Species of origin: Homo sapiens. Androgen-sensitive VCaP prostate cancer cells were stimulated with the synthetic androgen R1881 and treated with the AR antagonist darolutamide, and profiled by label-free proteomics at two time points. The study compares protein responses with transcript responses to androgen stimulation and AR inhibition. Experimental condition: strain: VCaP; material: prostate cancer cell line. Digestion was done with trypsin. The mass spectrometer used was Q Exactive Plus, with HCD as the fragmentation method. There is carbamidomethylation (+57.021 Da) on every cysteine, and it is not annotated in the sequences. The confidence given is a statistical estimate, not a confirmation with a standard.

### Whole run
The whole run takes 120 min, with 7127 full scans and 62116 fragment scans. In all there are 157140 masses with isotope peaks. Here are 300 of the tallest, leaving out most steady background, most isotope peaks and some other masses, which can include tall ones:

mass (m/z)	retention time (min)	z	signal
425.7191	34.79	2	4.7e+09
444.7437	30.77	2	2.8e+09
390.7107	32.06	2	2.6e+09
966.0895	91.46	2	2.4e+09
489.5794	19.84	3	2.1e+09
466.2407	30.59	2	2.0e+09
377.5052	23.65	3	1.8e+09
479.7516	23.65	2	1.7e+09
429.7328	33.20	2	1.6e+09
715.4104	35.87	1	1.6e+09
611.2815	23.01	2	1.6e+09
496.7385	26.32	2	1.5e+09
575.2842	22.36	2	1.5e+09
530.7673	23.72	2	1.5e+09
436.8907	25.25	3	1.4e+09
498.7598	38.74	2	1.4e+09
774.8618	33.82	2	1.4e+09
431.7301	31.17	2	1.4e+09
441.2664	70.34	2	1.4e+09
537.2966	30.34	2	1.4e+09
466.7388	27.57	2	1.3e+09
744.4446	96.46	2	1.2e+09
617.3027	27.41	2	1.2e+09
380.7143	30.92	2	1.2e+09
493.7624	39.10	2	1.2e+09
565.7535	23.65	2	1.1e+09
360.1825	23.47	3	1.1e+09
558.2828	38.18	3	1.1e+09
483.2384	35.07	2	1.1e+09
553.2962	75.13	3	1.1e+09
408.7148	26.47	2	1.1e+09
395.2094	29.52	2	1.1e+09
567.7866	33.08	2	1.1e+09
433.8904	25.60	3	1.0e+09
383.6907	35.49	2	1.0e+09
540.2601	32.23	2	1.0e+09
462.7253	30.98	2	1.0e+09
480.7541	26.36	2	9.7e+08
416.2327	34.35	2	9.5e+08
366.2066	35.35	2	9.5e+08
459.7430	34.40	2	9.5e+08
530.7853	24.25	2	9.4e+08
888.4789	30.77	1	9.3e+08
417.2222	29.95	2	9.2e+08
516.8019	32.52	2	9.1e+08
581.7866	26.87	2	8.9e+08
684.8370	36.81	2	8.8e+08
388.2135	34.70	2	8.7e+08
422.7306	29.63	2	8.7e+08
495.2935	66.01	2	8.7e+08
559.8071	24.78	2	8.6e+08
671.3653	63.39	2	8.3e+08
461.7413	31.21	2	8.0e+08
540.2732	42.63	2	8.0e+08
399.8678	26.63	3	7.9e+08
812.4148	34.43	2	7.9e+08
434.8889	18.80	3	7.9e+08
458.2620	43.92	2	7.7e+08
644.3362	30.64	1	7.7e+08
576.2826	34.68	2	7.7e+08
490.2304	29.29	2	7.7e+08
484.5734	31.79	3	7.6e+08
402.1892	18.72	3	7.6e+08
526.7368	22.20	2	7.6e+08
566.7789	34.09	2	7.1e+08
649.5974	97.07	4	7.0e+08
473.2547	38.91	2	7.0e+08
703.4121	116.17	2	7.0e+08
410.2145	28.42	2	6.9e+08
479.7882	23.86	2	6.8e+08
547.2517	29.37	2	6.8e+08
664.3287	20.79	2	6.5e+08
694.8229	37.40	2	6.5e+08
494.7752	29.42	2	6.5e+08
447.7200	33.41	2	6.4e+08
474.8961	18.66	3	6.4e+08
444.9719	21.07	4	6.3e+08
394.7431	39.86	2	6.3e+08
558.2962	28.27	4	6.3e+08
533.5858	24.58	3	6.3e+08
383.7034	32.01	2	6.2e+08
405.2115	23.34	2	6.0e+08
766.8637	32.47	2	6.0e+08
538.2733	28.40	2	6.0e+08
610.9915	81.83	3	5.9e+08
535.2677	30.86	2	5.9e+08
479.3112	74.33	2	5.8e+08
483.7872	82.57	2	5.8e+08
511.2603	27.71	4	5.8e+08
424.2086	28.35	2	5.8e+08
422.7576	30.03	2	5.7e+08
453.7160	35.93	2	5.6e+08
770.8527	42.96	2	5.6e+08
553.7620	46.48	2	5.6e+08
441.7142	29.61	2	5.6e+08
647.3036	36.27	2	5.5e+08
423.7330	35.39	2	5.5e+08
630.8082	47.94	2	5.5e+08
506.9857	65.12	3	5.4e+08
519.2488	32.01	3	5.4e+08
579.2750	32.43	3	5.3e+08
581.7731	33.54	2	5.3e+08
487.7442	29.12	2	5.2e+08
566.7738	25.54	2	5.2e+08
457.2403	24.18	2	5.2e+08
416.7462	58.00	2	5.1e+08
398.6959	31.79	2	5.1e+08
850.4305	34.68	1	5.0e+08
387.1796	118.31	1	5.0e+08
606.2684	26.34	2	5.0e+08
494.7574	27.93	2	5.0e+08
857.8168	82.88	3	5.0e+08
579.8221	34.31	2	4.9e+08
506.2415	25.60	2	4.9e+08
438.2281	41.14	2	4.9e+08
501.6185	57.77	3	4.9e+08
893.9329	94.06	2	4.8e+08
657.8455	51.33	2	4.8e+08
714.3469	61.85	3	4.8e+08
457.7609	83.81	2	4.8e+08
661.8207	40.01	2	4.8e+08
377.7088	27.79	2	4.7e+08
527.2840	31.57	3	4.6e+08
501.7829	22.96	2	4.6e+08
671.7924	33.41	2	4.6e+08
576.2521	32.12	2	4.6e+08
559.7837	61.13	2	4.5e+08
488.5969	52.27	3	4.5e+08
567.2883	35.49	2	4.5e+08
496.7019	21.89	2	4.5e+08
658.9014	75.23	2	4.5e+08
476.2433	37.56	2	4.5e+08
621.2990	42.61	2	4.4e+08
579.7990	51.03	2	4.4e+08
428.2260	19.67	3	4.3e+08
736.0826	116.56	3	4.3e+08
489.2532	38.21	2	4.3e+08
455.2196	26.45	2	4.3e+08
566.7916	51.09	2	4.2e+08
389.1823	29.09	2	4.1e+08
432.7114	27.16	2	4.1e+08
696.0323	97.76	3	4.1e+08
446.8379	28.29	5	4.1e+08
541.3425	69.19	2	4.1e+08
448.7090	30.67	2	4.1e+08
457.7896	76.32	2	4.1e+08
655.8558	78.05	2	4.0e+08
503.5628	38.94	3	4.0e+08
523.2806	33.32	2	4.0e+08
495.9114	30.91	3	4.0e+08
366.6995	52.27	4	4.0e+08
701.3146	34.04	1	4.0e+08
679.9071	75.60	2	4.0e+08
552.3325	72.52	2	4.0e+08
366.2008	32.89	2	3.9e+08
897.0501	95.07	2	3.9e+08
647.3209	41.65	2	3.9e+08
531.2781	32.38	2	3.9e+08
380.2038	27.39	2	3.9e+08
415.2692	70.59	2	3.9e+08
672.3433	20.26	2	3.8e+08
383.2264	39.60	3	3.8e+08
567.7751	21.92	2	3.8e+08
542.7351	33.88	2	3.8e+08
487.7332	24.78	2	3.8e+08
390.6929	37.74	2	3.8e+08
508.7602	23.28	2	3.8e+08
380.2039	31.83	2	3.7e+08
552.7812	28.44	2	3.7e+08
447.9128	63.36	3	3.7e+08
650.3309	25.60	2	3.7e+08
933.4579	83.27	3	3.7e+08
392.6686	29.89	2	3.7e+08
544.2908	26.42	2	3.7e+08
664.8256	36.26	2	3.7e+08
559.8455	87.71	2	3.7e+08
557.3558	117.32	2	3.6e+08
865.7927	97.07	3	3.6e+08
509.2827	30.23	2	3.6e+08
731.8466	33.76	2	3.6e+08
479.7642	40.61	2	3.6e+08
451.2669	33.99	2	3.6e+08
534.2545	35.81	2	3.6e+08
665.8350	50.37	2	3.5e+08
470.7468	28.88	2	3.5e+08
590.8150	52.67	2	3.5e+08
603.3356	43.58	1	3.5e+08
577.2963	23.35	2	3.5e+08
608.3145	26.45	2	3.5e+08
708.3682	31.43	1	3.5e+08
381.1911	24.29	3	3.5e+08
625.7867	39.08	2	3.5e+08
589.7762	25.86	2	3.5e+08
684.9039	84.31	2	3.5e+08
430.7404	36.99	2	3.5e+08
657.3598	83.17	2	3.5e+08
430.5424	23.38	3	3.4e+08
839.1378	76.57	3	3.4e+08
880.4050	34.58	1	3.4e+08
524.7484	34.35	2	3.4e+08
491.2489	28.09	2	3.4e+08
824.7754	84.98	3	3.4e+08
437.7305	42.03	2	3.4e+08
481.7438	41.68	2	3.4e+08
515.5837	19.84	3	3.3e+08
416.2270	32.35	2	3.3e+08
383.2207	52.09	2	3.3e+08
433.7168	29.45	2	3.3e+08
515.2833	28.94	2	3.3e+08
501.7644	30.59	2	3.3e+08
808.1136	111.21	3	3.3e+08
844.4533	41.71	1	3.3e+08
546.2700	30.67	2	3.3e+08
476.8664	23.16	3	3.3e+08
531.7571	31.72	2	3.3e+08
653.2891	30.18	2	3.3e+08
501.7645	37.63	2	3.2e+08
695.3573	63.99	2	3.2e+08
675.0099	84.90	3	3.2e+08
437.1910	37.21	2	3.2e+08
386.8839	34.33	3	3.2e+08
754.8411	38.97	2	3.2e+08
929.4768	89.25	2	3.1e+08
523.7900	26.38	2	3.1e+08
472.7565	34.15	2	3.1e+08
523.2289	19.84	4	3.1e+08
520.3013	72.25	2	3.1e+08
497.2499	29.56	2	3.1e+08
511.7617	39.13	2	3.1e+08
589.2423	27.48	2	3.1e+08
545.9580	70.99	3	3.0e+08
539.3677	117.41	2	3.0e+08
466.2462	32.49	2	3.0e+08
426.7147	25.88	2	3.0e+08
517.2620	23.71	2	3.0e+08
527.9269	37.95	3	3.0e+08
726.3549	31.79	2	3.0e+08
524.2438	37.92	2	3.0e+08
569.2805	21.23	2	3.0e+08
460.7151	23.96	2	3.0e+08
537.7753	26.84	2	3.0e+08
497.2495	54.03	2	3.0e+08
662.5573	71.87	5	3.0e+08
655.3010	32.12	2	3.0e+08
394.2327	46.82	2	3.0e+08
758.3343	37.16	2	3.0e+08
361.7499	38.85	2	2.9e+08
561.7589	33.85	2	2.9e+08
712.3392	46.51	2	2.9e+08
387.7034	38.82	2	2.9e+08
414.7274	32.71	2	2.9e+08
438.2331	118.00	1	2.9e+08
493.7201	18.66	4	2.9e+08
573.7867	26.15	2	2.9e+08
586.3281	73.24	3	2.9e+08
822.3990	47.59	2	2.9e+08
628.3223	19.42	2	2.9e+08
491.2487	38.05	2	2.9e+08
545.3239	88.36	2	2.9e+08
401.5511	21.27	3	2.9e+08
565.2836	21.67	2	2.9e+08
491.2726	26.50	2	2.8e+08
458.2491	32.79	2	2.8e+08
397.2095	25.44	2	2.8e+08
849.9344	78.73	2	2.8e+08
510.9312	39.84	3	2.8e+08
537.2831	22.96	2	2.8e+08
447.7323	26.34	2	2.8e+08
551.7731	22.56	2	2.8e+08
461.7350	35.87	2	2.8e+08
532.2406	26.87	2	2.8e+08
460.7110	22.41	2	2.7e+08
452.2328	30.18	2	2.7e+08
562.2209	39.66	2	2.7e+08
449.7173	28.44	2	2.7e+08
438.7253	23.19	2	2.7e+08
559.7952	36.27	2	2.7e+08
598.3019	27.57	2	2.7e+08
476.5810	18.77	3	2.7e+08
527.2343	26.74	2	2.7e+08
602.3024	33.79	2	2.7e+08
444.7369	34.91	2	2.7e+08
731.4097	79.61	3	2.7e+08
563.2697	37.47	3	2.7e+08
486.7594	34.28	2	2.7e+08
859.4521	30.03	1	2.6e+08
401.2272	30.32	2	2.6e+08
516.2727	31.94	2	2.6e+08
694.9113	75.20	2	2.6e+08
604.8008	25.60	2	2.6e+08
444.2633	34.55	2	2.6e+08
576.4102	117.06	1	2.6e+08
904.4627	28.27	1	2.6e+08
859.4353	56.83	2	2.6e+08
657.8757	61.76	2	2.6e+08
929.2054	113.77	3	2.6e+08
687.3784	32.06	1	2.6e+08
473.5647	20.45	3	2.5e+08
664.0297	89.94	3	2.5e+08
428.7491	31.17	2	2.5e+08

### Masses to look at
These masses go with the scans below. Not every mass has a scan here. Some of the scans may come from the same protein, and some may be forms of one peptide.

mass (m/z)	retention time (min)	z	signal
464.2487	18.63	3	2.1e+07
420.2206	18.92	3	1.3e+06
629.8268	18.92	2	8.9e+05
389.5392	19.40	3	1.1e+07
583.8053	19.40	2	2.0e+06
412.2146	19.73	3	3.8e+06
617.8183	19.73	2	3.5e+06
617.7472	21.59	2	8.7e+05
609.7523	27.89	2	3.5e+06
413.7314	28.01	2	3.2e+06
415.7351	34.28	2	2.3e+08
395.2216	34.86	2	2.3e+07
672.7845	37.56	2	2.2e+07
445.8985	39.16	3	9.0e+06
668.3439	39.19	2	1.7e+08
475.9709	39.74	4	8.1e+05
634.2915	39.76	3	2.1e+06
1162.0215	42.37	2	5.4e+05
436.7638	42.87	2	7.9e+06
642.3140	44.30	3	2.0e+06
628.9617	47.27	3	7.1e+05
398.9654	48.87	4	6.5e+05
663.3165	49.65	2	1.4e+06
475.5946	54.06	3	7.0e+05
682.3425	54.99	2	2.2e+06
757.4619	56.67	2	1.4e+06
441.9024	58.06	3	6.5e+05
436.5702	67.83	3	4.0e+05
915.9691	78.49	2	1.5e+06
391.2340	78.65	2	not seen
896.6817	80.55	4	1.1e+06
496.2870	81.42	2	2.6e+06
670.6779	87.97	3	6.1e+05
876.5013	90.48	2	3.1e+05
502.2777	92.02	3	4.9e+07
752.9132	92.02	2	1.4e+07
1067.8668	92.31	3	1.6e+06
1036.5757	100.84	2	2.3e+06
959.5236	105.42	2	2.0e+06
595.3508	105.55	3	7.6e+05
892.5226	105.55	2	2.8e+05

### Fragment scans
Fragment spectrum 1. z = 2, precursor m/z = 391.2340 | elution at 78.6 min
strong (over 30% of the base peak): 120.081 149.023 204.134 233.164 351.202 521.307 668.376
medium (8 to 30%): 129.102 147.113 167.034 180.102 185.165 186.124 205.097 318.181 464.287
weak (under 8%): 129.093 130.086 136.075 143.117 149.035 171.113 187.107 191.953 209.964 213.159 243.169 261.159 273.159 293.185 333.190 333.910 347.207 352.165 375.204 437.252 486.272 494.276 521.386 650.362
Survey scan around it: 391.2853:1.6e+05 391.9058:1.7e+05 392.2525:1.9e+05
Ions assigned:
147.113 → y1
261.159 → y2
318.181 → y3
375.204 → y4
668.376 → y7
213.159 → b2
464.287 → b5
521.307 → b6
129.102 → y1-18
130.086 → y1-17
185.165 → a2
351.202 → internal-VPPG
Candidates:
- LVPPGGNK (fairly confident, 90%)

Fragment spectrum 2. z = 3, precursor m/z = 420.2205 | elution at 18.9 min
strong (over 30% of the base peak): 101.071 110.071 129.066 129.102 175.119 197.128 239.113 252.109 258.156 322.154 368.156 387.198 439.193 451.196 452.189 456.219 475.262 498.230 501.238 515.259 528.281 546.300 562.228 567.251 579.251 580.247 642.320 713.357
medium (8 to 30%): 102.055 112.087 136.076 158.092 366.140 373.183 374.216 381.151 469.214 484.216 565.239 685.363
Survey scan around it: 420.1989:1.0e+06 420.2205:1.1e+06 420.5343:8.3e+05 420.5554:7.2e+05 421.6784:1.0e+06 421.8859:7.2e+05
Ions assigned:
175.119 → y1
374.216 → y3
475.262 → y4
546.300 → y5
528.281 → b4
642.320 → b5
713.357 → b6
158.092 → y1-17
685.363 → a6
101.071 → Imm-Q
102.055 → Imm-E
112.087 → Imm-R-17
Candidates:
- LREENAATQAR (confident, 99%)
Further peaks fit a co-eluting peptide: THEAQIQEM[Oxidation]R [z=3] - b2 239.113, y2 322.154, b3 368.156, b4 439.193, y3 451.196, b5 567.251, y4 579.251

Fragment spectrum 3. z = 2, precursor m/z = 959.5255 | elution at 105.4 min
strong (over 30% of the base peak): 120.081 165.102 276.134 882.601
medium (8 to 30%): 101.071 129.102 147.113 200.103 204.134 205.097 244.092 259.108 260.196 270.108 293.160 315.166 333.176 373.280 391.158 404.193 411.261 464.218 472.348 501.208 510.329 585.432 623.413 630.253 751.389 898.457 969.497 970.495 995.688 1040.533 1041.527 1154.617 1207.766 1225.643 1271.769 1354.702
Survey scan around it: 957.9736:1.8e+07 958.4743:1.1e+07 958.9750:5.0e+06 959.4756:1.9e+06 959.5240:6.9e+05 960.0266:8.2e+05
Ions assigned:
147.113 → y1
260.196 → y2
373.280 → y3
472.348 → y4
585.432 → y5
882.601 → y8
995.688 → y9
1271.769 → y11
205.097 → b2
276.134 → b3
404.193 → b4
129.102 → y1-18
1207.766 → y11-64
501.208 → b5-17
630.253 → b6-17
200.103 → internal-AQ
244.092 → internal-NE
411.261 → internal-LPSI
510.329 → internal-PSILV
623.413 → internal-PSILVL
101.071 → Imm-Q
120.081 → Imm-F
Candidates:
- FGAQNEEM[Oxidation]LPSILVLLK (confident, 99%)

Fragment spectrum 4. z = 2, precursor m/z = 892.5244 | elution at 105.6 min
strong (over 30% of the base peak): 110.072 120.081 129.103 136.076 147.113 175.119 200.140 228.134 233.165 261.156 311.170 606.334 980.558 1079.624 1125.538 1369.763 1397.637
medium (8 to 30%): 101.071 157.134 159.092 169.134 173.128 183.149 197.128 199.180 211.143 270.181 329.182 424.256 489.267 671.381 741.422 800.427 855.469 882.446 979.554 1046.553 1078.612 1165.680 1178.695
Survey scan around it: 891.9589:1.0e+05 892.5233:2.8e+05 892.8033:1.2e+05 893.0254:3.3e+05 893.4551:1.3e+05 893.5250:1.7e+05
Ions assigned:
147.113 → y1
261.156 → y2
489.267 → y4
228.134 → b2
329.182 → b3
855.469 → b7
129.103 → y1-18
311.170 → b3-18
424.256 → b4-18
200.140 → a2
110.072 → Imm-H
136.076 → Imm-Y
Candidates:
- NITLLHYLITIVENK (fairly confident, 90%)

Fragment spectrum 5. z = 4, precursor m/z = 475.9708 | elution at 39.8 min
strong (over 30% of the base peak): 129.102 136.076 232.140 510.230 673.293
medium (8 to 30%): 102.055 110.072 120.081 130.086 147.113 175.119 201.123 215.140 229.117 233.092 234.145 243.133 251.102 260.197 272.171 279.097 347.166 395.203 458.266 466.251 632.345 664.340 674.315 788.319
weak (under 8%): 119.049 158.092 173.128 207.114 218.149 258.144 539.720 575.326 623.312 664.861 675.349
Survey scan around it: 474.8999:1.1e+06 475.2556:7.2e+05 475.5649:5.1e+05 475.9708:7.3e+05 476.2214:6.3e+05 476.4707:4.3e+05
Ions assigned:
175.119 → y1
232.140 → y2
347.166 → y3
510.230 → y4
623.312 → y5
539.720 → b9^2+
158.092 → y1-17
102.055 → Imm-E
136.076 → Imm-Y
Candidates:
- AKKDDM[Oxidation]DEEISIYDGR (fairly confident, 90%)

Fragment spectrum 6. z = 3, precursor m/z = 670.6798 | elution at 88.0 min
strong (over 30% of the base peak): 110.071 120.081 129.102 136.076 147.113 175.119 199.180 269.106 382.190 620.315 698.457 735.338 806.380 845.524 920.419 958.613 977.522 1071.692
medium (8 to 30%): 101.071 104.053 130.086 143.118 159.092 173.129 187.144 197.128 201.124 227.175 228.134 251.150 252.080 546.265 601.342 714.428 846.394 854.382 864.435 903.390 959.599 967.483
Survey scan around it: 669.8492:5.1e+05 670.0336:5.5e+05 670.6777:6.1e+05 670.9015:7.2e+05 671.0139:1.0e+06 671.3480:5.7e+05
Ions assigned:
175.119 → y1
620.315 → y5
735.338 → y6
806.380 → y7
920.419 → y8
864.435 → b8
977.522 → b9
546.265 → y4-17
903.390 → y8-17
110.071 → Imm-H
159.092 → Imm-W
Candidates:
- EALGHWLGLLNADGW[Dioxidation]IGR (doubtful, 35%)

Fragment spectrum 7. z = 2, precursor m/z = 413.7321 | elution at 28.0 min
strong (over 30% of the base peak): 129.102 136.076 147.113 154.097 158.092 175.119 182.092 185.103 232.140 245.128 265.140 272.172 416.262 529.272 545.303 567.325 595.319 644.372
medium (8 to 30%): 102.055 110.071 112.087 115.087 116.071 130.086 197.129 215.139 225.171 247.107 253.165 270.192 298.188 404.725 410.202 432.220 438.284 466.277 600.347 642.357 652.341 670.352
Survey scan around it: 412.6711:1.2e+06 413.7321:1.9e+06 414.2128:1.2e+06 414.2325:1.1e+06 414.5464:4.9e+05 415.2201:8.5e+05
Ions assigned:
175.119 → y1
232.140 → y2
432.220 → y4
529.272 → y5
265.140 → y5^2+
642.357 → y6
185.103 → b1
298.188 → b2
466.277 → b4
595.319 → b5
652.341 → b6
158.092 → y1-17
270.192 → a2
438.284 → a4
567.325 → a5
404.725 → prec-18^2+
102.055 → Imm-E
112.087 → Imm-R-17
Candidates:
- [Formyl]-RIPAEGR (fairly confident, 85%)

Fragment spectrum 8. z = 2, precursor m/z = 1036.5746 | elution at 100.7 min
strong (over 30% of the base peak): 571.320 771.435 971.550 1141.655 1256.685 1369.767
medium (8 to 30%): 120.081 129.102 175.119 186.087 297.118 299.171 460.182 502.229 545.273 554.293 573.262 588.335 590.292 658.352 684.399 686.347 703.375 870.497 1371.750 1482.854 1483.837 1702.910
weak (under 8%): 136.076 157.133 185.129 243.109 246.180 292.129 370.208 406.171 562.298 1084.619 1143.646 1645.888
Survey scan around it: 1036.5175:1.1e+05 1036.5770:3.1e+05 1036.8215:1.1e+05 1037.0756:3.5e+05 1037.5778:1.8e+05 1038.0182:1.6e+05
Ions assigned:
175.119 → y1
571.320 → y5
684.399 → y6
771.435 → y7
870.497 → y8
971.550 → y9
1141.655 → y11
1256.685 → y12
1369.767 → y13
1482.854 → y14
185.129 → b2
299.171 → b3
370.208 → b4
590.292 → b6
703.375 → b7
554.293 → y5-17
573.262 → b6-17
686.347 → b7-17
157.133 → a2
562.298 → a6
186.087 → internal-NA
243.109 → internal-NAG
292.129 → internal-AGY
406.171 → internal-NAGY
136.076 → Imm-Y
Candidates:
- ALNAGYILN[Deamidated]GLTVSIPGLER (confident, 99%)

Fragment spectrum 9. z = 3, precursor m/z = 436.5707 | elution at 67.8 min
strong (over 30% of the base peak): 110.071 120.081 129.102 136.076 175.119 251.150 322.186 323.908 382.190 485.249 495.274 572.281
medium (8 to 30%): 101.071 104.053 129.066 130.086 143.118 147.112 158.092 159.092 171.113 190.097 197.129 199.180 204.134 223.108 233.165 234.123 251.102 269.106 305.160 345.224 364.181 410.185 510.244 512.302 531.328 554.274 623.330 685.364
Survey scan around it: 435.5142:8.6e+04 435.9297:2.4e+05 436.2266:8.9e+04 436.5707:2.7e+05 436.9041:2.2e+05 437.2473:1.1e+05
Ions assigned:
175.119 → y1
322.186 → y2
485.249 → y3
572.281 → y4
685.364 → y5
251.150 → b2
382.190 → b3
495.274 → b4
623.330 → b5
158.092 → y1-17
305.160 → y2-17
554.274 → y4-18
364.181 → b3-18
223.108 → internal-SY-28
251.102 → internal-SY
269.106 → internal-HM
510.244 → internal-HMLQ
101.071 → Imm-Q
104.053 → Imm-M
110.071 → Imm-H
120.081 → Imm-F
136.076 → Imm-Y
Candidates:
- LHMLQISYFR (confident, 99%)

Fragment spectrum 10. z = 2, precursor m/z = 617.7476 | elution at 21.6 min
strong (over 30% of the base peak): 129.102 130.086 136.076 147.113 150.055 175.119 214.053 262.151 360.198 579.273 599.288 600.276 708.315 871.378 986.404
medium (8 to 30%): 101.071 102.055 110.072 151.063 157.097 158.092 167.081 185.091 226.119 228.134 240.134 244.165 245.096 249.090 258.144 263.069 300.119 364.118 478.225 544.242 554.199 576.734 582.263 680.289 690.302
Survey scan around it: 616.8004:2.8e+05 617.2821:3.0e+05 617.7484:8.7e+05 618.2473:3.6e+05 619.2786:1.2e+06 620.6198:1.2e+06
Ions assigned:
175.119 → y1
262.151 → y2
478.225 → y4
579.273 → y5
708.315 → y6
871.378 → y7
986.404 → y8
249.090 → b2
364.118 → b3
158.092 → y1-17
690.302 → y6-18
185.091 → b2-64
300.119 → b3-64
102.055 → Imm-E
136.076 → Imm-Y
Candidates:
- TM[Oxidation]DYETSESR (confident, 99%)

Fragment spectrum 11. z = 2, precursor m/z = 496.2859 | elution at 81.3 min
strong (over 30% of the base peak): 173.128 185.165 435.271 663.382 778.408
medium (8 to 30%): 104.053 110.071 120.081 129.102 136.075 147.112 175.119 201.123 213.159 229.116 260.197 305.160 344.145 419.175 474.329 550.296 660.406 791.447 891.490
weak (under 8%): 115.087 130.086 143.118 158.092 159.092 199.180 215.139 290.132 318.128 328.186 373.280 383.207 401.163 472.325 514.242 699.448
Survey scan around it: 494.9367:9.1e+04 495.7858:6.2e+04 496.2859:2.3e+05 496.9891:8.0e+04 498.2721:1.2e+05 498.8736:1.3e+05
Ions assigned:
147.112 → y1
260.197 → y2
373.280 → y3
474.329 → y4
660.406 → y5
791.447 → y6
201.123 → b2
129.102 → y1-18
130.086 → y1-17
173.128 → a2
401.163 → internal-MWT-18
419.175 → internal-MWT
104.053 → Imm-M
159.092 → Imm-W
Candidates:
- SLMWTLLK (confident, 99%)
Further peaks fit a co-eluting peptide: VLDLDLFR [z=2] - y1 175.119, b2 213.159, b3 328.186, y3 435.271, y4 550.296, y5 663.382, y6 778.408, y7 891.490

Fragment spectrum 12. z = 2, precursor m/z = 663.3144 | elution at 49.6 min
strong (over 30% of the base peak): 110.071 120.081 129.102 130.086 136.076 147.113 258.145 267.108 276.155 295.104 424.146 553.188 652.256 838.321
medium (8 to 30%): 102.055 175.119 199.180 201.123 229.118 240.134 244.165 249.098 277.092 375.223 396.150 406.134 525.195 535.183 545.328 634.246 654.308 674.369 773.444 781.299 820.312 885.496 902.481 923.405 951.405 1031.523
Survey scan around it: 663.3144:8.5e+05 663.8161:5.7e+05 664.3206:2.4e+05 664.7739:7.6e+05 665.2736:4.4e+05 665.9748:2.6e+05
Ions assigned: nothing assigned
Candidates: none found

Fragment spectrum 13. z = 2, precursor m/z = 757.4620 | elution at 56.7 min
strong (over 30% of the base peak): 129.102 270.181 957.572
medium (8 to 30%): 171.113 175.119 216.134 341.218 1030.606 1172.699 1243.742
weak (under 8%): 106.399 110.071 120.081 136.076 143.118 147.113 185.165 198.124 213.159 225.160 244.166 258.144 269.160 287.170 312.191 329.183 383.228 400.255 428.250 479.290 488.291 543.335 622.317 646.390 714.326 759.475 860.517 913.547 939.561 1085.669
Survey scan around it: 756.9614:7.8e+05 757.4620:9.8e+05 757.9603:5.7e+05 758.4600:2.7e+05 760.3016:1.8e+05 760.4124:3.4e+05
Ions assigned: nothing assigned
Candidates: unassigned

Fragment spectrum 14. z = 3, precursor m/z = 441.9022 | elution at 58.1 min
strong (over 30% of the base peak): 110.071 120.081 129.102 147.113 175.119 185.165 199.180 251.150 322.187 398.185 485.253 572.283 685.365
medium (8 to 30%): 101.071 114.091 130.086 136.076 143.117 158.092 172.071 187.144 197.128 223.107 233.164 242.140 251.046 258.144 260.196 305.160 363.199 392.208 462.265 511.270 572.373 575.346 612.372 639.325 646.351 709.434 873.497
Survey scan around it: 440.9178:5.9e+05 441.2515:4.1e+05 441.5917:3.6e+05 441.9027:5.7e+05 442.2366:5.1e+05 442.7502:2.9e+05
Against scan 9, this peptide measures about 15.99 Da heavier. The peaks in common include scan 9's b2, y1, y2, y3, y4 and y5. Shifted by that mass: scan 9's b3 to 398.185, b4 to 511.270, b5 to 639.325.
Ions assigned:
175.119 → y1
322.187 → y2
485.253 → y3
572.283 → y4
685.365 → y5
251.150 → b2
398.185 → b3
511.270 → b4
639.325 → b5
158.092 → y1-17
305.160 → y2-17
101.071 → Imm-Q
110.071 → Imm-H
120.081 → Imm-F
136.076 → Imm-Y
Candidates:
- LHM[Oxidation]LQISYFR (confident, 99%)

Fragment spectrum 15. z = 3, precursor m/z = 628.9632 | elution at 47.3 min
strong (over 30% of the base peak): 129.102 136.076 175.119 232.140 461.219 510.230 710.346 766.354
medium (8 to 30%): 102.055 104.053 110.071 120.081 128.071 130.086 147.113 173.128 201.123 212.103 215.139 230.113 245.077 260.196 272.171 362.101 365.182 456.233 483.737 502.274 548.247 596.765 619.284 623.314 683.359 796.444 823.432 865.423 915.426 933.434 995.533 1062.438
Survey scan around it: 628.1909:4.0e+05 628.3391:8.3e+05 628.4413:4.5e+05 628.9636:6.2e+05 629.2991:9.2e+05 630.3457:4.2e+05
Relative to scan 5, this peptide measures about 15.99 Da lighter. Shared peaks include that scan's y1, y2, y4 and y5.
Ions assigned:
175.119 → y1
232.140 → y2
510.230 → y4
623.314 → y5
710.346 → y6
823.432 → y7
1062.438 → b9
362.101 → internal-DDM
102.055 → Imm-E
104.053 → Imm-M
136.076 → Imm-Y
Candidates:
- AKKDDMDEEISIYDGR (fairly confident, 90%)

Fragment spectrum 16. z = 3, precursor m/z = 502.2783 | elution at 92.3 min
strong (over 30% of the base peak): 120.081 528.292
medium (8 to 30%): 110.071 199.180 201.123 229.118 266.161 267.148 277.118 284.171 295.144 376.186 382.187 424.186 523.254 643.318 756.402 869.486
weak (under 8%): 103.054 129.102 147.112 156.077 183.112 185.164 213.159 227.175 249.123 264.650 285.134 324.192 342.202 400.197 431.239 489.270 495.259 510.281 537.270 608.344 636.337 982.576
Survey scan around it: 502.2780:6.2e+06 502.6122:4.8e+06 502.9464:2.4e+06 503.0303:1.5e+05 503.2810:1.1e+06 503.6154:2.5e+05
Ions assigned:
147.112 → y1
284.171 → y2
431.239 → y3
528.292 → y4
264.650 → y4^2+
643.318 → y5
756.402 → y6
869.486 → y7
982.576 → y8
295.144 → b2
424.186 → b3
523.254 → b4
636.337 → b5
129.102 → y1-18
266.161 → y2-18
510.281 → y4-18
267.148 → a2
495.259 → a4
608.344 → a5
185.164 → internal-VI-28
199.180 → internal-IL-28
201.123 → internal-EV-28
213.159 → internal-VI
227.175 → internal-IL
229.118 → internal-EV
249.123 → internal-FE-28
277.118 → internal-FE
285.134 → internal-FH
324.192 → internal-EVI-18
342.202 → internal-EVI
376.186 → internal-FEV
382.187 → internal-PFH
489.270 → internal-FEVI
110.071 → Imm-H
120.081 → Imm-F
Candidates:
- FFEVILIDPFHK (confident, 99%)

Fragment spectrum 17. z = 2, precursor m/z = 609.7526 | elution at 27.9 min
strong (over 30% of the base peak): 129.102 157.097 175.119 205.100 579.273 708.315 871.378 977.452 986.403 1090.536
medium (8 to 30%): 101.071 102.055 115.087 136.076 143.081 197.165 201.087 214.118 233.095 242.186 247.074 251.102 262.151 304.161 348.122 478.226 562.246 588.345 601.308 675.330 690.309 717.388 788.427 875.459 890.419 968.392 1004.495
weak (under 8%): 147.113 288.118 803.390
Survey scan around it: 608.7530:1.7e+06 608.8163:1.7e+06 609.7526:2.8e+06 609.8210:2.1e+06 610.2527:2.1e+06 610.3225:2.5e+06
Relative to scan 10, this peptide measures about 15.99 Da lighter. Recurring here: scan 10's y1, y2, y4, y5, y6, y7 and y8. Moved by the same mass: scan 10's b2 to 233.095, b3 to 348.122.
Ions assigned:
175.119 → y1
262.151 → y2
478.226 → y4
579.273 → y5
708.315 → y6
871.378 → y7
986.403 → y8
233.095 → b2
348.122 → b3
562.246 → y5-17
690.309 → y6-18
968.392 → y8-18
205.100 → a2
247.074 → internal-MD
102.055 → Imm-E
136.076 → Imm-Y
Candidates:
- TMDYETSESR (confident, 99%)
Further peaks fit a co-eluting peptide: KLSSQLEEER [z=2] - b2 242.186, y2 304.161, y5 675.330, y6 803.390, y7 890.419, y8 977.452, y9 1090.536

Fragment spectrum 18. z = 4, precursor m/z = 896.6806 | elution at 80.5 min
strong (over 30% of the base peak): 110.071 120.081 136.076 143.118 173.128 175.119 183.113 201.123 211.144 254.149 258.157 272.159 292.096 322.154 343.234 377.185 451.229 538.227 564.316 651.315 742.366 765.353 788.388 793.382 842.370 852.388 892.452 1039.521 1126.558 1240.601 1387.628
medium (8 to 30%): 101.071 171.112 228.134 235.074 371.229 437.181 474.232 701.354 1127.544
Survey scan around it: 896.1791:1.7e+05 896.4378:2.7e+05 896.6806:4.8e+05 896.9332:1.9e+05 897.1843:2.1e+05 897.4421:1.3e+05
Ions assigned:
175.119 → y1
322.154 → y2
437.181 → y3
538.227 → y4
651.315 → y5
765.353 → y6
852.388 → y7
201.123 → b2
272.159 → b3
371.229 → b4
258.157 → y2-64
474.232 → y4-64
701.354 → y6-64
788.388 → y7-64
183.113 → b2-18
254.149 → b3-18
173.128 → a2
343.234 → a4
143.118 → internal-AV-28
171.112 → internal-AV
228.134 → internal-VQ
101.071 → Imm-Q
110.071 → Imm-H
120.081 → Imm-F
Candidates:
- LSAVQFMLNNHTSEHFSFLGINNQSNLTDM[Oxidation]R as its M+2 isotope (leaning, 70%)

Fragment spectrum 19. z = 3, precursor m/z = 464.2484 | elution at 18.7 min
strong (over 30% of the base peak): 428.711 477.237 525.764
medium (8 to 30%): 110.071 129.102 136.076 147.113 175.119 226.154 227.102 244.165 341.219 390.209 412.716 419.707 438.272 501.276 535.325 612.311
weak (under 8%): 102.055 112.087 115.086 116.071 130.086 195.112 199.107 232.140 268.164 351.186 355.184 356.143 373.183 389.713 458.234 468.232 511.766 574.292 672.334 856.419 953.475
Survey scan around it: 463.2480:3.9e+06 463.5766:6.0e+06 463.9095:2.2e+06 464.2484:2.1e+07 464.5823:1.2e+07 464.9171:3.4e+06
Ions assigned:
147.113 → y1
244.165 → y2
341.219 → y3
438.272 → y4
535.325 → y5
268.164 → y5^2+
373.183 → b3
501.276 → b4
856.419 → b7
428.711 → b7^2+
953.475 → b8
477.237 → b8^2+
525.764 → b9^2+
574.292 → b10^2+
129.102 → y1-18
130.086 → y1-17
226.154 → y2-18
355.184 → b6-18^2+
419.707 → b7-18^2+
468.232 → b8-18^2+
195.112 → internal-PP
199.107 → internal-PE-28
227.102 → internal-PE
356.143 → internal-PEE
102.055 → Imm-E
112.087 → Imm-R-17
Candidates:
- RESKPEEPPPPK (confident, 99%)

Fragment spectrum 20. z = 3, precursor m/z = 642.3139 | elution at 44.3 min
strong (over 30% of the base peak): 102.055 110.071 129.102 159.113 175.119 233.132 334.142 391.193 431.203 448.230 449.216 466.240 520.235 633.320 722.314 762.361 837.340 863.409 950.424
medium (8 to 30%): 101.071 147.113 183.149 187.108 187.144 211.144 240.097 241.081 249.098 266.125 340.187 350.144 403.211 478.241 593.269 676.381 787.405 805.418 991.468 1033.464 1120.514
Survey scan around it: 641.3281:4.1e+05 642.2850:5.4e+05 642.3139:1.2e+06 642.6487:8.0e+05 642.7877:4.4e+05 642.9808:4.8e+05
Ions assigned:
175.119 → y1
391.193 → y3
520.235 → y4
633.320 → y5
762.361 → y6
863.409 → y7
991.468 → y8
1120.514 → y9
266.125 → b2
466.240 → b4
676.381 → b6
805.418 → b7
403.211 → b7^2+
249.098 → b2-17
350.144 → b3-17
448.230 → b4-18
449.216 → b4-17
787.405 → b7-18
101.071 → a1
183.149 → internal-PL-28
211.144 → internal-PL
340.187 → internal-PLE
102.055 → Imm-E
110.071 → Imm-H
Candidates:
- QHTVPLEEQTELESER (confident, 99%)
Further peaks fit a co-eluting peptide: SVM[Oxidation]IDEDMTAR [z=2] - b2 187.108, b3 334.142, y4 478.241, y5 593.269, y6 722.314, y7 837.340, y8 950.424

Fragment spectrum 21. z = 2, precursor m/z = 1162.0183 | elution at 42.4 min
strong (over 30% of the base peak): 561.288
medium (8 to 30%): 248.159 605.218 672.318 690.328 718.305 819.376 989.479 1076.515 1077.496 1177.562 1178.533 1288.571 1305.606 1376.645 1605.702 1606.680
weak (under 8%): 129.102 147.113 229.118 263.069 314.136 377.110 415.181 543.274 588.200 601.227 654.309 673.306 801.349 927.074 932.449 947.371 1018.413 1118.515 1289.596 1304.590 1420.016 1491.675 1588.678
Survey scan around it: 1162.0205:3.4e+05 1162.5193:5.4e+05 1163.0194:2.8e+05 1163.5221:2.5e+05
Ions assigned:
147.113 → y1
248.159 → y2
561.288 → y5
690.328 → y6
819.376 → y7
932.449 → y8
989.479 → y9
1076.515 → y10
1177.562 → y11
1305.606 → y12
1376.645 → y13
1605.702 → y15
229.118 → b2
605.218 → b5
718.305 → b6
947.371 → b8
1018.413 → b9
129.102 → y1-18
543.274 → y5-18
672.318 → y6-18
673.306 → y6-17
801.349 → y7-18
1288.571 → y12-17
1588.678 → y15-17
588.200 → b5-17
654.309 → b6-64
263.069 → internal-M[Oxidation]D
314.136 → internal-EPS
377.110 → internal-M[Oxidation]DN
415.181 → internal-PSET
Candidates:
- VEM[Oxidation]DNLDNAQTSGIEEPSETK (confident, 98%)

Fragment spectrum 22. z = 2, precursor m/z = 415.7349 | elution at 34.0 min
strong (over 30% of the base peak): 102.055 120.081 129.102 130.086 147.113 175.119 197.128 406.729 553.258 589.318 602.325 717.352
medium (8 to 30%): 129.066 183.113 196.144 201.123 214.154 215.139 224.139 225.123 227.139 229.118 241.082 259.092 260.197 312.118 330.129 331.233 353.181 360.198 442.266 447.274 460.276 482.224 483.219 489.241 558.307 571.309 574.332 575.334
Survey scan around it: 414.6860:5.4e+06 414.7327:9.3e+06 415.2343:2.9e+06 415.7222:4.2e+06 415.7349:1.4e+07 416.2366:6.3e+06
Ions assigned:
147.113 → y1
260.197 → y2
331.233 → y3
460.276 → y4
589.318 → y5
129.102 → y1-18
130.086 → y1-17
442.266 → y4-18
571.309 → y5-18
224.139 → b2-18
225.123 → b2-17
353.181 → b3-18
482.224 → b4-18
553.258 → b5-18
214.154 → a2
406.729 → prec-18^2+
241.082 → internal-EE-18
259.092 → internal-EE
312.118 → internal-EEA-18
330.129 → internal-EEA
102.055 → Imm-E
Candidates:
- QLEEALK (confident, 99%)

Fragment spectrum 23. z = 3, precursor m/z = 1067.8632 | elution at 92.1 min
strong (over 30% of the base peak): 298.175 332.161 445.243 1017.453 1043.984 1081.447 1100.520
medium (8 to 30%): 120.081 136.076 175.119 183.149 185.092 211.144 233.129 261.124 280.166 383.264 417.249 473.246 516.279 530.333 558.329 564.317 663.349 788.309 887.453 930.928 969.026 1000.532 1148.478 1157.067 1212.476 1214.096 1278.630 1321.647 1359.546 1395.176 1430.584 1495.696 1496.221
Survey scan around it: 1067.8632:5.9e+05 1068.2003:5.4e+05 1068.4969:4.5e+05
Ions assigned:
175.119 → y1
473.246 → y5
1495.696 → y15
1496.221 → y28^2+
211.144 → b2
298.175 → b3
558.329 → b5
887.453 → b8
1000.532 → b9
280.166 → b3-18
183.149 → a2
530.333 → a5
445.243 → internal-PSLF
120.081 → Imm-F
136.076 → Imm-Y
Candidates:
- LPSLFSQNIIPEYGM[Oxidation]FQGMR[Methyl]GGGAFPGGSR (doubtful, 15%)
- LPSLFSQNIIPEYGMFQGM[Oxidation]R[Methyl]GGGAFPGGSR (doubtful, 15%)
- LPSLFSQNIIPE[Methyl]YGM[Oxidation]FQGMRGGGAFPGGSR (doubtful, 5%)

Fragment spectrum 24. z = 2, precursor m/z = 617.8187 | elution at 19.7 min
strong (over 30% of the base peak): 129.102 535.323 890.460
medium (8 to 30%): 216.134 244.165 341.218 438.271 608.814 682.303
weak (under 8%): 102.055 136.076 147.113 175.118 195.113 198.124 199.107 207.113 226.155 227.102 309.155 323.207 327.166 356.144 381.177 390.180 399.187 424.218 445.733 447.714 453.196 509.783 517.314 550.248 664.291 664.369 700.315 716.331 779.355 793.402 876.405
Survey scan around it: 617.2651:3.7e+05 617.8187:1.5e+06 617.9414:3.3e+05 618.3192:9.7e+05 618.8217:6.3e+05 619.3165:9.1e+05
Relative to scan 19, the neutral mass is about 156.10 Da lighter. Recurring here: scan 19's y1, y2, y3, y4 and y5. Shifted by that mass, divided by the ion's charge: scan 19's b7 to 700.315 (b6 here), b8^2+ to 399.187 (b7^2+ here), b9^2+ to 447.714 (b8^2+ here).
Ions assigned:
147.113 → y1
244.165 → y2
341.218 → y3
438.271 → y4
535.323 → y5
664.369 → y6
793.402 → y7
890.460 → y8
445.733 → y8^2+
509.783 → y9^2+
700.315 → b6
399.187 → b7^2+
447.714 → b8^2+
129.102 → y1-18
226.155 → y2-18
323.207 → y3-18
327.166 → b3-18
424.218 → b4-18
682.303 → b6-18
779.355 → b7-18
390.180 → b7-18^2+
876.405 → b8-18
102.055 → a1
608.814 → prec-18^2+
195.113 → internal-PP
198.124 → internal-SK-18
199.107 → internal-PE-28
216.134 → internal-SK
227.102 → internal-PE
356.144 → internal-PEE
453.196 → internal-PEEP
550.248 → internal-PEEPP
Candidates:
- ESKPEEPPPPK (confident, 99%)

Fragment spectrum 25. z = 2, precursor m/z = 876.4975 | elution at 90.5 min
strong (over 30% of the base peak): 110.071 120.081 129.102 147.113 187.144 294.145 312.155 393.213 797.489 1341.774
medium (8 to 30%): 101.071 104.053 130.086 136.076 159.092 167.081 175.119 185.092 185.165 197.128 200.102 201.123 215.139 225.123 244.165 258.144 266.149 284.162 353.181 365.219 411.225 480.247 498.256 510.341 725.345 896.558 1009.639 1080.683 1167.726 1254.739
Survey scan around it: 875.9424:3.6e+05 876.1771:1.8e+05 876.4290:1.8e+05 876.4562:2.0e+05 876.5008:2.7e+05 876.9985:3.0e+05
Ions assigned:
147.113 → y1
510.341 → y4
797.489 → y7
896.558 → y8
1009.639 → y9
1080.683 → y10
1254.739 → y12
1341.774 → y13
225.123 → b2
312.155 → b3
411.225 → b4
498.256 → b5
129.102 → y1-18
130.086 → y1-17
294.145 → b3-18
393.213 → b4-18
480.247 → b5-18
725.345 → b8-18
197.128 → a2
284.162 → a3
167.081 → internal-PS-18
185.092 → internal-PS
201.123 → internal-SL
110.071 → Imm-H
Candidates:
- [Formyl]-VPSVSSSALVSSLHLLK (leaning, 80%)

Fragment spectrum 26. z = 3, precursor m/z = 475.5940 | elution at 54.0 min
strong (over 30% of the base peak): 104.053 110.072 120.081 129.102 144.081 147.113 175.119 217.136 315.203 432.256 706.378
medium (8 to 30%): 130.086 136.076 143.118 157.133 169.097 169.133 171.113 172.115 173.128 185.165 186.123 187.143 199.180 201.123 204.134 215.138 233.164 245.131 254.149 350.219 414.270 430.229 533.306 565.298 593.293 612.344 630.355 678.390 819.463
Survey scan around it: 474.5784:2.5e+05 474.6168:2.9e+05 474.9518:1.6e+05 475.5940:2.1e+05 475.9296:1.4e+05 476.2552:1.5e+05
Ions assigned:
175.119 → y1
432.256 → y4
533.306 → y5
630.355 → y6
350.219 → b3
612.344 → y6-18
185.165 → a2
104.053 → Imm-M
110.072 → Imm-H
Candidates:
- VLHMSLNPTSVAR (fairly confident, 90%)

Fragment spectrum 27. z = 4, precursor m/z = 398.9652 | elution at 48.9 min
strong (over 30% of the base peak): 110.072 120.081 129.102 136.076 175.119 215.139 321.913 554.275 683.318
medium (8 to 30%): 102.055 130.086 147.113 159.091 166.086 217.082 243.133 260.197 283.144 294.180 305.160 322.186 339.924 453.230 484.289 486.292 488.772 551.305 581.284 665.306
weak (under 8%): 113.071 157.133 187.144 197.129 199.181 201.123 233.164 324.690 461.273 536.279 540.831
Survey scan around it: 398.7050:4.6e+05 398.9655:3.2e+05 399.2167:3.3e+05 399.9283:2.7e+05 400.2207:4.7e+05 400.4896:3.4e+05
Ions assigned:
147.113 → y1
461.273 → y4
488.772 → y8^2+
129.102 → y1-18
130.086 → y1-17
110.072 → Imm-H
159.091 → Imm-W
Candidates:
- VM[Oxidation]ALWHQLHVNTK (fairly confident, 90%)

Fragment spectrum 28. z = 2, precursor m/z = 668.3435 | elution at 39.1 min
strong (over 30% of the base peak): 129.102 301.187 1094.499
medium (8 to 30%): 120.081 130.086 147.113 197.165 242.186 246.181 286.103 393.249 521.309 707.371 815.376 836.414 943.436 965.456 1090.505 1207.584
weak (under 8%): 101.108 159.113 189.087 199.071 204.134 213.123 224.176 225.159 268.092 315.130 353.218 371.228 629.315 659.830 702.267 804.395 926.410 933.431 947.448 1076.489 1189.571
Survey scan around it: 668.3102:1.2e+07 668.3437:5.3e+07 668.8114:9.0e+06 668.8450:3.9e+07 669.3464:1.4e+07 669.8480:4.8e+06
Ions assigned:
147.113 → y1
246.181 → y2
393.249 → y3
521.309 → y4
707.371 → y6
836.414 → y7
965.456 → y8
1094.499 → y9
1207.584 → y10
242.186 → b2
371.228 → b3
629.315 → b5
815.376 → b7
943.436 → b8
1090.505 → b9
1189.571 → b10
129.102 → y1-18
130.086 → y1-17
947.448 → y8-18
1076.489 → y9-18
224.176 → b2-18
225.159 → b2-17
353.218 → b3-18
926.410 → b8-17
101.108 → a1
659.830 → prec-17^2+
315.130 → internal-GEQ
120.081 → Imm-F
Candidates:
- KLEEEGEQFVK (confident, 99%)

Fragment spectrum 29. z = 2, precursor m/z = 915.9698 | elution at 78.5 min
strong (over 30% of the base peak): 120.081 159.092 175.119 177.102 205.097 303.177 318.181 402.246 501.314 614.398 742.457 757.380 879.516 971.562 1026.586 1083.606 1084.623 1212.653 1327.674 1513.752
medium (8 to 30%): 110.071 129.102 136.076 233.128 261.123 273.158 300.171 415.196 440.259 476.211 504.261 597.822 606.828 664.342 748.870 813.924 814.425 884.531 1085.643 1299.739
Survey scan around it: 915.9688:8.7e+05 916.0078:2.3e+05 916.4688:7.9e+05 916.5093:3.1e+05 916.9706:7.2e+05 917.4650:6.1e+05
Ions assigned:
175.119 → y1
303.177 → y2
402.246 → y3
501.314 → y4
614.398 → y5
742.457 → y6
879.516 → y7
440.259 → y7^2+
1026.586 → y8
1083.606 → y9
1212.653 → y10
606.828 → y10^2+
1327.674 → y11
664.342 → y11^2+
1513.752 → y12
757.380 → y12^2+
813.924 → y13^2+
205.097 → b2
318.181 → b3
504.261 → b4
597.822 → y10-18^2+
748.870 → y12-17^2+
300.171 → b3-18
177.102 → a2
415.196 → internal-LWD
110.071 → Imm-H
120.081 → Imm-F
159.092 → Imm-W
814.425 → y13^2+ iso1
Candidates:
- GFLWDEGFHQLVVQR (confident, 99%)

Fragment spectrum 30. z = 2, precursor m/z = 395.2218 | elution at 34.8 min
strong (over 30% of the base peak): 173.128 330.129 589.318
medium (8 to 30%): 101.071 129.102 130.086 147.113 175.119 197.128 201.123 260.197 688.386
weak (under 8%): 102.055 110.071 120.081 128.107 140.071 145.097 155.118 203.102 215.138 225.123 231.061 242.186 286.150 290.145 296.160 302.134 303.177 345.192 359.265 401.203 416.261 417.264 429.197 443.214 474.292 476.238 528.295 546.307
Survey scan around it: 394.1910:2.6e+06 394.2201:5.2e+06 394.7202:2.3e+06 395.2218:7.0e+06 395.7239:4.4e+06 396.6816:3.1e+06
Ions assigned:
147.113 → y1
260.197 → y2
359.265 → y3
474.292 → y4
589.318 → y5
688.386 → y6
201.123 → b2
129.102 → y1-18
130.086 → y1-17
242.186 → y2-18
173.128 → a2
231.061 → internal-DD
330.129 → internal-VDD
429.197 → internal-VDDV
443.214 → internal-DDVI
Candidates:
- TVDDVIK (fairly confident, 85%)
- SLDDVIK (doubtful, 10%)

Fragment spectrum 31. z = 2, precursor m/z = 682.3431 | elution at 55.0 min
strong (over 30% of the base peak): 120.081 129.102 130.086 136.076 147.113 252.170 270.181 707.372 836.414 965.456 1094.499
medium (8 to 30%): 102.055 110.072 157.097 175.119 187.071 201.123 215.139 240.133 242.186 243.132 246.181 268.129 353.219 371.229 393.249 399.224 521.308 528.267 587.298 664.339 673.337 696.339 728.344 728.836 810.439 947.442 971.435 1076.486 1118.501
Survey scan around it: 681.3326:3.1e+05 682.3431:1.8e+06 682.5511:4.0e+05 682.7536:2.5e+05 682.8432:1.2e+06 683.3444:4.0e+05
Against scan 28, the neutral mass is about 28.00 Da heavier. Shared peaks include scan 28's y1, y2, y3, y4, y6, y7, y8 and y9. Moved by the same mass: scan 28's b2 to 270.181, b3 to 399.224, b8 to 971.435, b9 to 1118.501.
Ions assigned:
147.113 → y1
246.181 → y2
393.249 → y3
521.308 → y4
707.372 → y6
836.414 → y7
965.456 → y8
1094.499 → y9
157.097 → b1
270.181 → b2
399.224 → b3
528.267 → b4
971.435 → b8
1118.501 → b9
130.086 → y1-17
947.442 → y8-18
1076.486 → y9-18
252.170 → b2-18
129.102 → a1
242.186 → a2
371.229 → a3
673.337 → prec-18^2+
187.071 → internal-EG
215.139 → internal-LE-28
243.132 → internal-LE
102.055 → Imm-E
120.081 → Imm-F
Candidates:
- [Formyl]-KLEEEGEQFVK (fairly confident, 90%)

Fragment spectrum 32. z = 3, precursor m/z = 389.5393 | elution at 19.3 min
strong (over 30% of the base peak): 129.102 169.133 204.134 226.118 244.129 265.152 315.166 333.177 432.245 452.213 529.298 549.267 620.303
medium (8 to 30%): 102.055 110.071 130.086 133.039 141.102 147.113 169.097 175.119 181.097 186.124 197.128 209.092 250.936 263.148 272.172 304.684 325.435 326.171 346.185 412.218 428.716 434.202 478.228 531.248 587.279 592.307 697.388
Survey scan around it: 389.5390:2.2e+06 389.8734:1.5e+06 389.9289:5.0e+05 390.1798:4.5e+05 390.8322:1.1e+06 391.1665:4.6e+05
Ions assigned:
147.113 → y1
204.134 → y2
333.177 → y3
432.245 → y4
529.298 → y5
265.152 → y5^2+
697.388 → y7
129.102 → y1-18
130.086 → y1-17
186.124 → y2-18
315.166 → y3-18
209.092 → b2-18
452.213 → b4-18
549.267 → b5-18
620.303 → b6-18
102.055 → a1
141.102 → internal-PA-28
169.097 → internal-PA
169.133 → internal-PV-28
197.128 → internal-PV
244.129 → internal-DK
326.171 → internal-PVE
412.218 → internal-DKPA
Candidates:
- EPDKPAPVEGK (confident, 99%)

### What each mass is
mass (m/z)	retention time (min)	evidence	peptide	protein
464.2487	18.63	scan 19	RESKPEEPPPPK	MEN1
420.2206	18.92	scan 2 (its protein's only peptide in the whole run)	LREENAATQAR	SPICE1 (rests on one peptide)
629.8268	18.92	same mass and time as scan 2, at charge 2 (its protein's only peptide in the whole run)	LREENAATQAR	SPICE1 (rests on one peptide)
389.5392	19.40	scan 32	EPDKPAPVEGK	RTN1
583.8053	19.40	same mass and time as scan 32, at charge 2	EPDKPAPVEGK	RTN1
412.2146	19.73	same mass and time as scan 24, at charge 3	ESKPEEPPPPK	MEN1
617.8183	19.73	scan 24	ESKPEEPPPPK	MEN1
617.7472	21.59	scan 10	TM[Oxidation]DYETSESR	DAAM1
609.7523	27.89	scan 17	TMDYETSESR	DAAM1
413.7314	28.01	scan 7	[Formyl]-RIPAEGR	GRHPR
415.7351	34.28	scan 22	QLEEALK	HDDC3 (or a close relative)
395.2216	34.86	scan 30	TVDDVIK	CHMP2B
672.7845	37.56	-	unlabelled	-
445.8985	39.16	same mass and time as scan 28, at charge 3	KLEEEGEQFVK	SCP2
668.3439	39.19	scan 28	KLEEEGEQFVK	SCP2
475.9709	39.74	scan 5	AKKDDM[Oxidation]DEEISIYDGR	CLGN
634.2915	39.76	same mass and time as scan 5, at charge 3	AKKDDM[Oxidation]DEEISIYDGR	CLGN
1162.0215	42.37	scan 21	VEM[Oxidation]DNLDNAQTSGIEEPSETK	RSF1
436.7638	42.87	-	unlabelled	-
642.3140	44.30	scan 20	QHTVPLEEQTELESER	OSBPL5
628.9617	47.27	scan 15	AKKDDMDEEISIYDGR	CLGN
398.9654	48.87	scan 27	VM[Oxidation]ALWHQLHVNTK	MACF1
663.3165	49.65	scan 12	unlabelled	-
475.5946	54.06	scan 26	VLHMSLNPTSVAR	MAD1L1
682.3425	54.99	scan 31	[Formyl]-KLEEEGEQFVK	SCP2
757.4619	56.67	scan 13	unlabelled	-
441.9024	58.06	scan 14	LHM[Oxidation]LQISYFR	PROCR
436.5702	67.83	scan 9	LHMLQISYFR	PROCR
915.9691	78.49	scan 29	GFLWDEGFHQLVVQR	MOGS
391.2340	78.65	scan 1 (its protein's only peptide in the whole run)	LVPPGGNK	SPPL2B (rests on one peptide)
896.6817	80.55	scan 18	LSAVQFMLNNHTSEHFSFLGINNQSNLTDM[Oxidation]R as its M+2 isotope (uncertain)	XPO7, if the peptide is right
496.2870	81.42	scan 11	SLMWTLLK	OSBPL5
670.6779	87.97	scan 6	EALGHWLGLLNADGW[Dioxidation]IGR (only a guess)	MOGS, if the peptide is right
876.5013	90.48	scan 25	[Formyl]-VPSVSSSALVSSLHLLK (uncertain)	COPG1, if the peptide is right
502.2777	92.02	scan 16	FFEVILIDPFHK	RPL15
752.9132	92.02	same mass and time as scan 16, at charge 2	FFEVILIDPFHK	RPL15
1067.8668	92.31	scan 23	LPSLFSQNIIPEYGM[Oxidation]FQGMR[Methyl]GGGAFPGGSR (only a guess)	AKAP8L, if the peptide is right
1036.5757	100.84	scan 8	ALNAGYILN[Deamidated]GLTVSIPGLER	COPG1
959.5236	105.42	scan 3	FGAQNEEM[Oxidation]LPSILVLLK	COPG1
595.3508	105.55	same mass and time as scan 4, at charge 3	NITLLHYLITIVENK	DAAM1
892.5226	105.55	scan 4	NITLLHYLITIVENK	DAAM1

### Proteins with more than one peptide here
- Scans 3 and 8: 2 peptides of Coatomer subunit gamma-1 (COPG1, Q9Y678). These scans cover residues 498-514 and 541-560 of its 874 residues. Scan 25 may belong here too.
- Scans 4, 10 and 17: 2 peptides of Disheveled-associated activator of morphogenesis 1 (DAAM1, Q9Y4D1). These scans cover residues 167-176 and 853-867 of its 1078 residues.
- Scans 11 and 20: 2 peptides of Oxysterol-binding protein-related protein 5 (OSBPL5, Q9H0X9). These scans cover residues 369-376 and 634-649 of its 879 residues.
- Scans 19 and 24: 2 peptides of Menin (MEN1, O00255). These scans cover residues 485-496 of its 610 residues.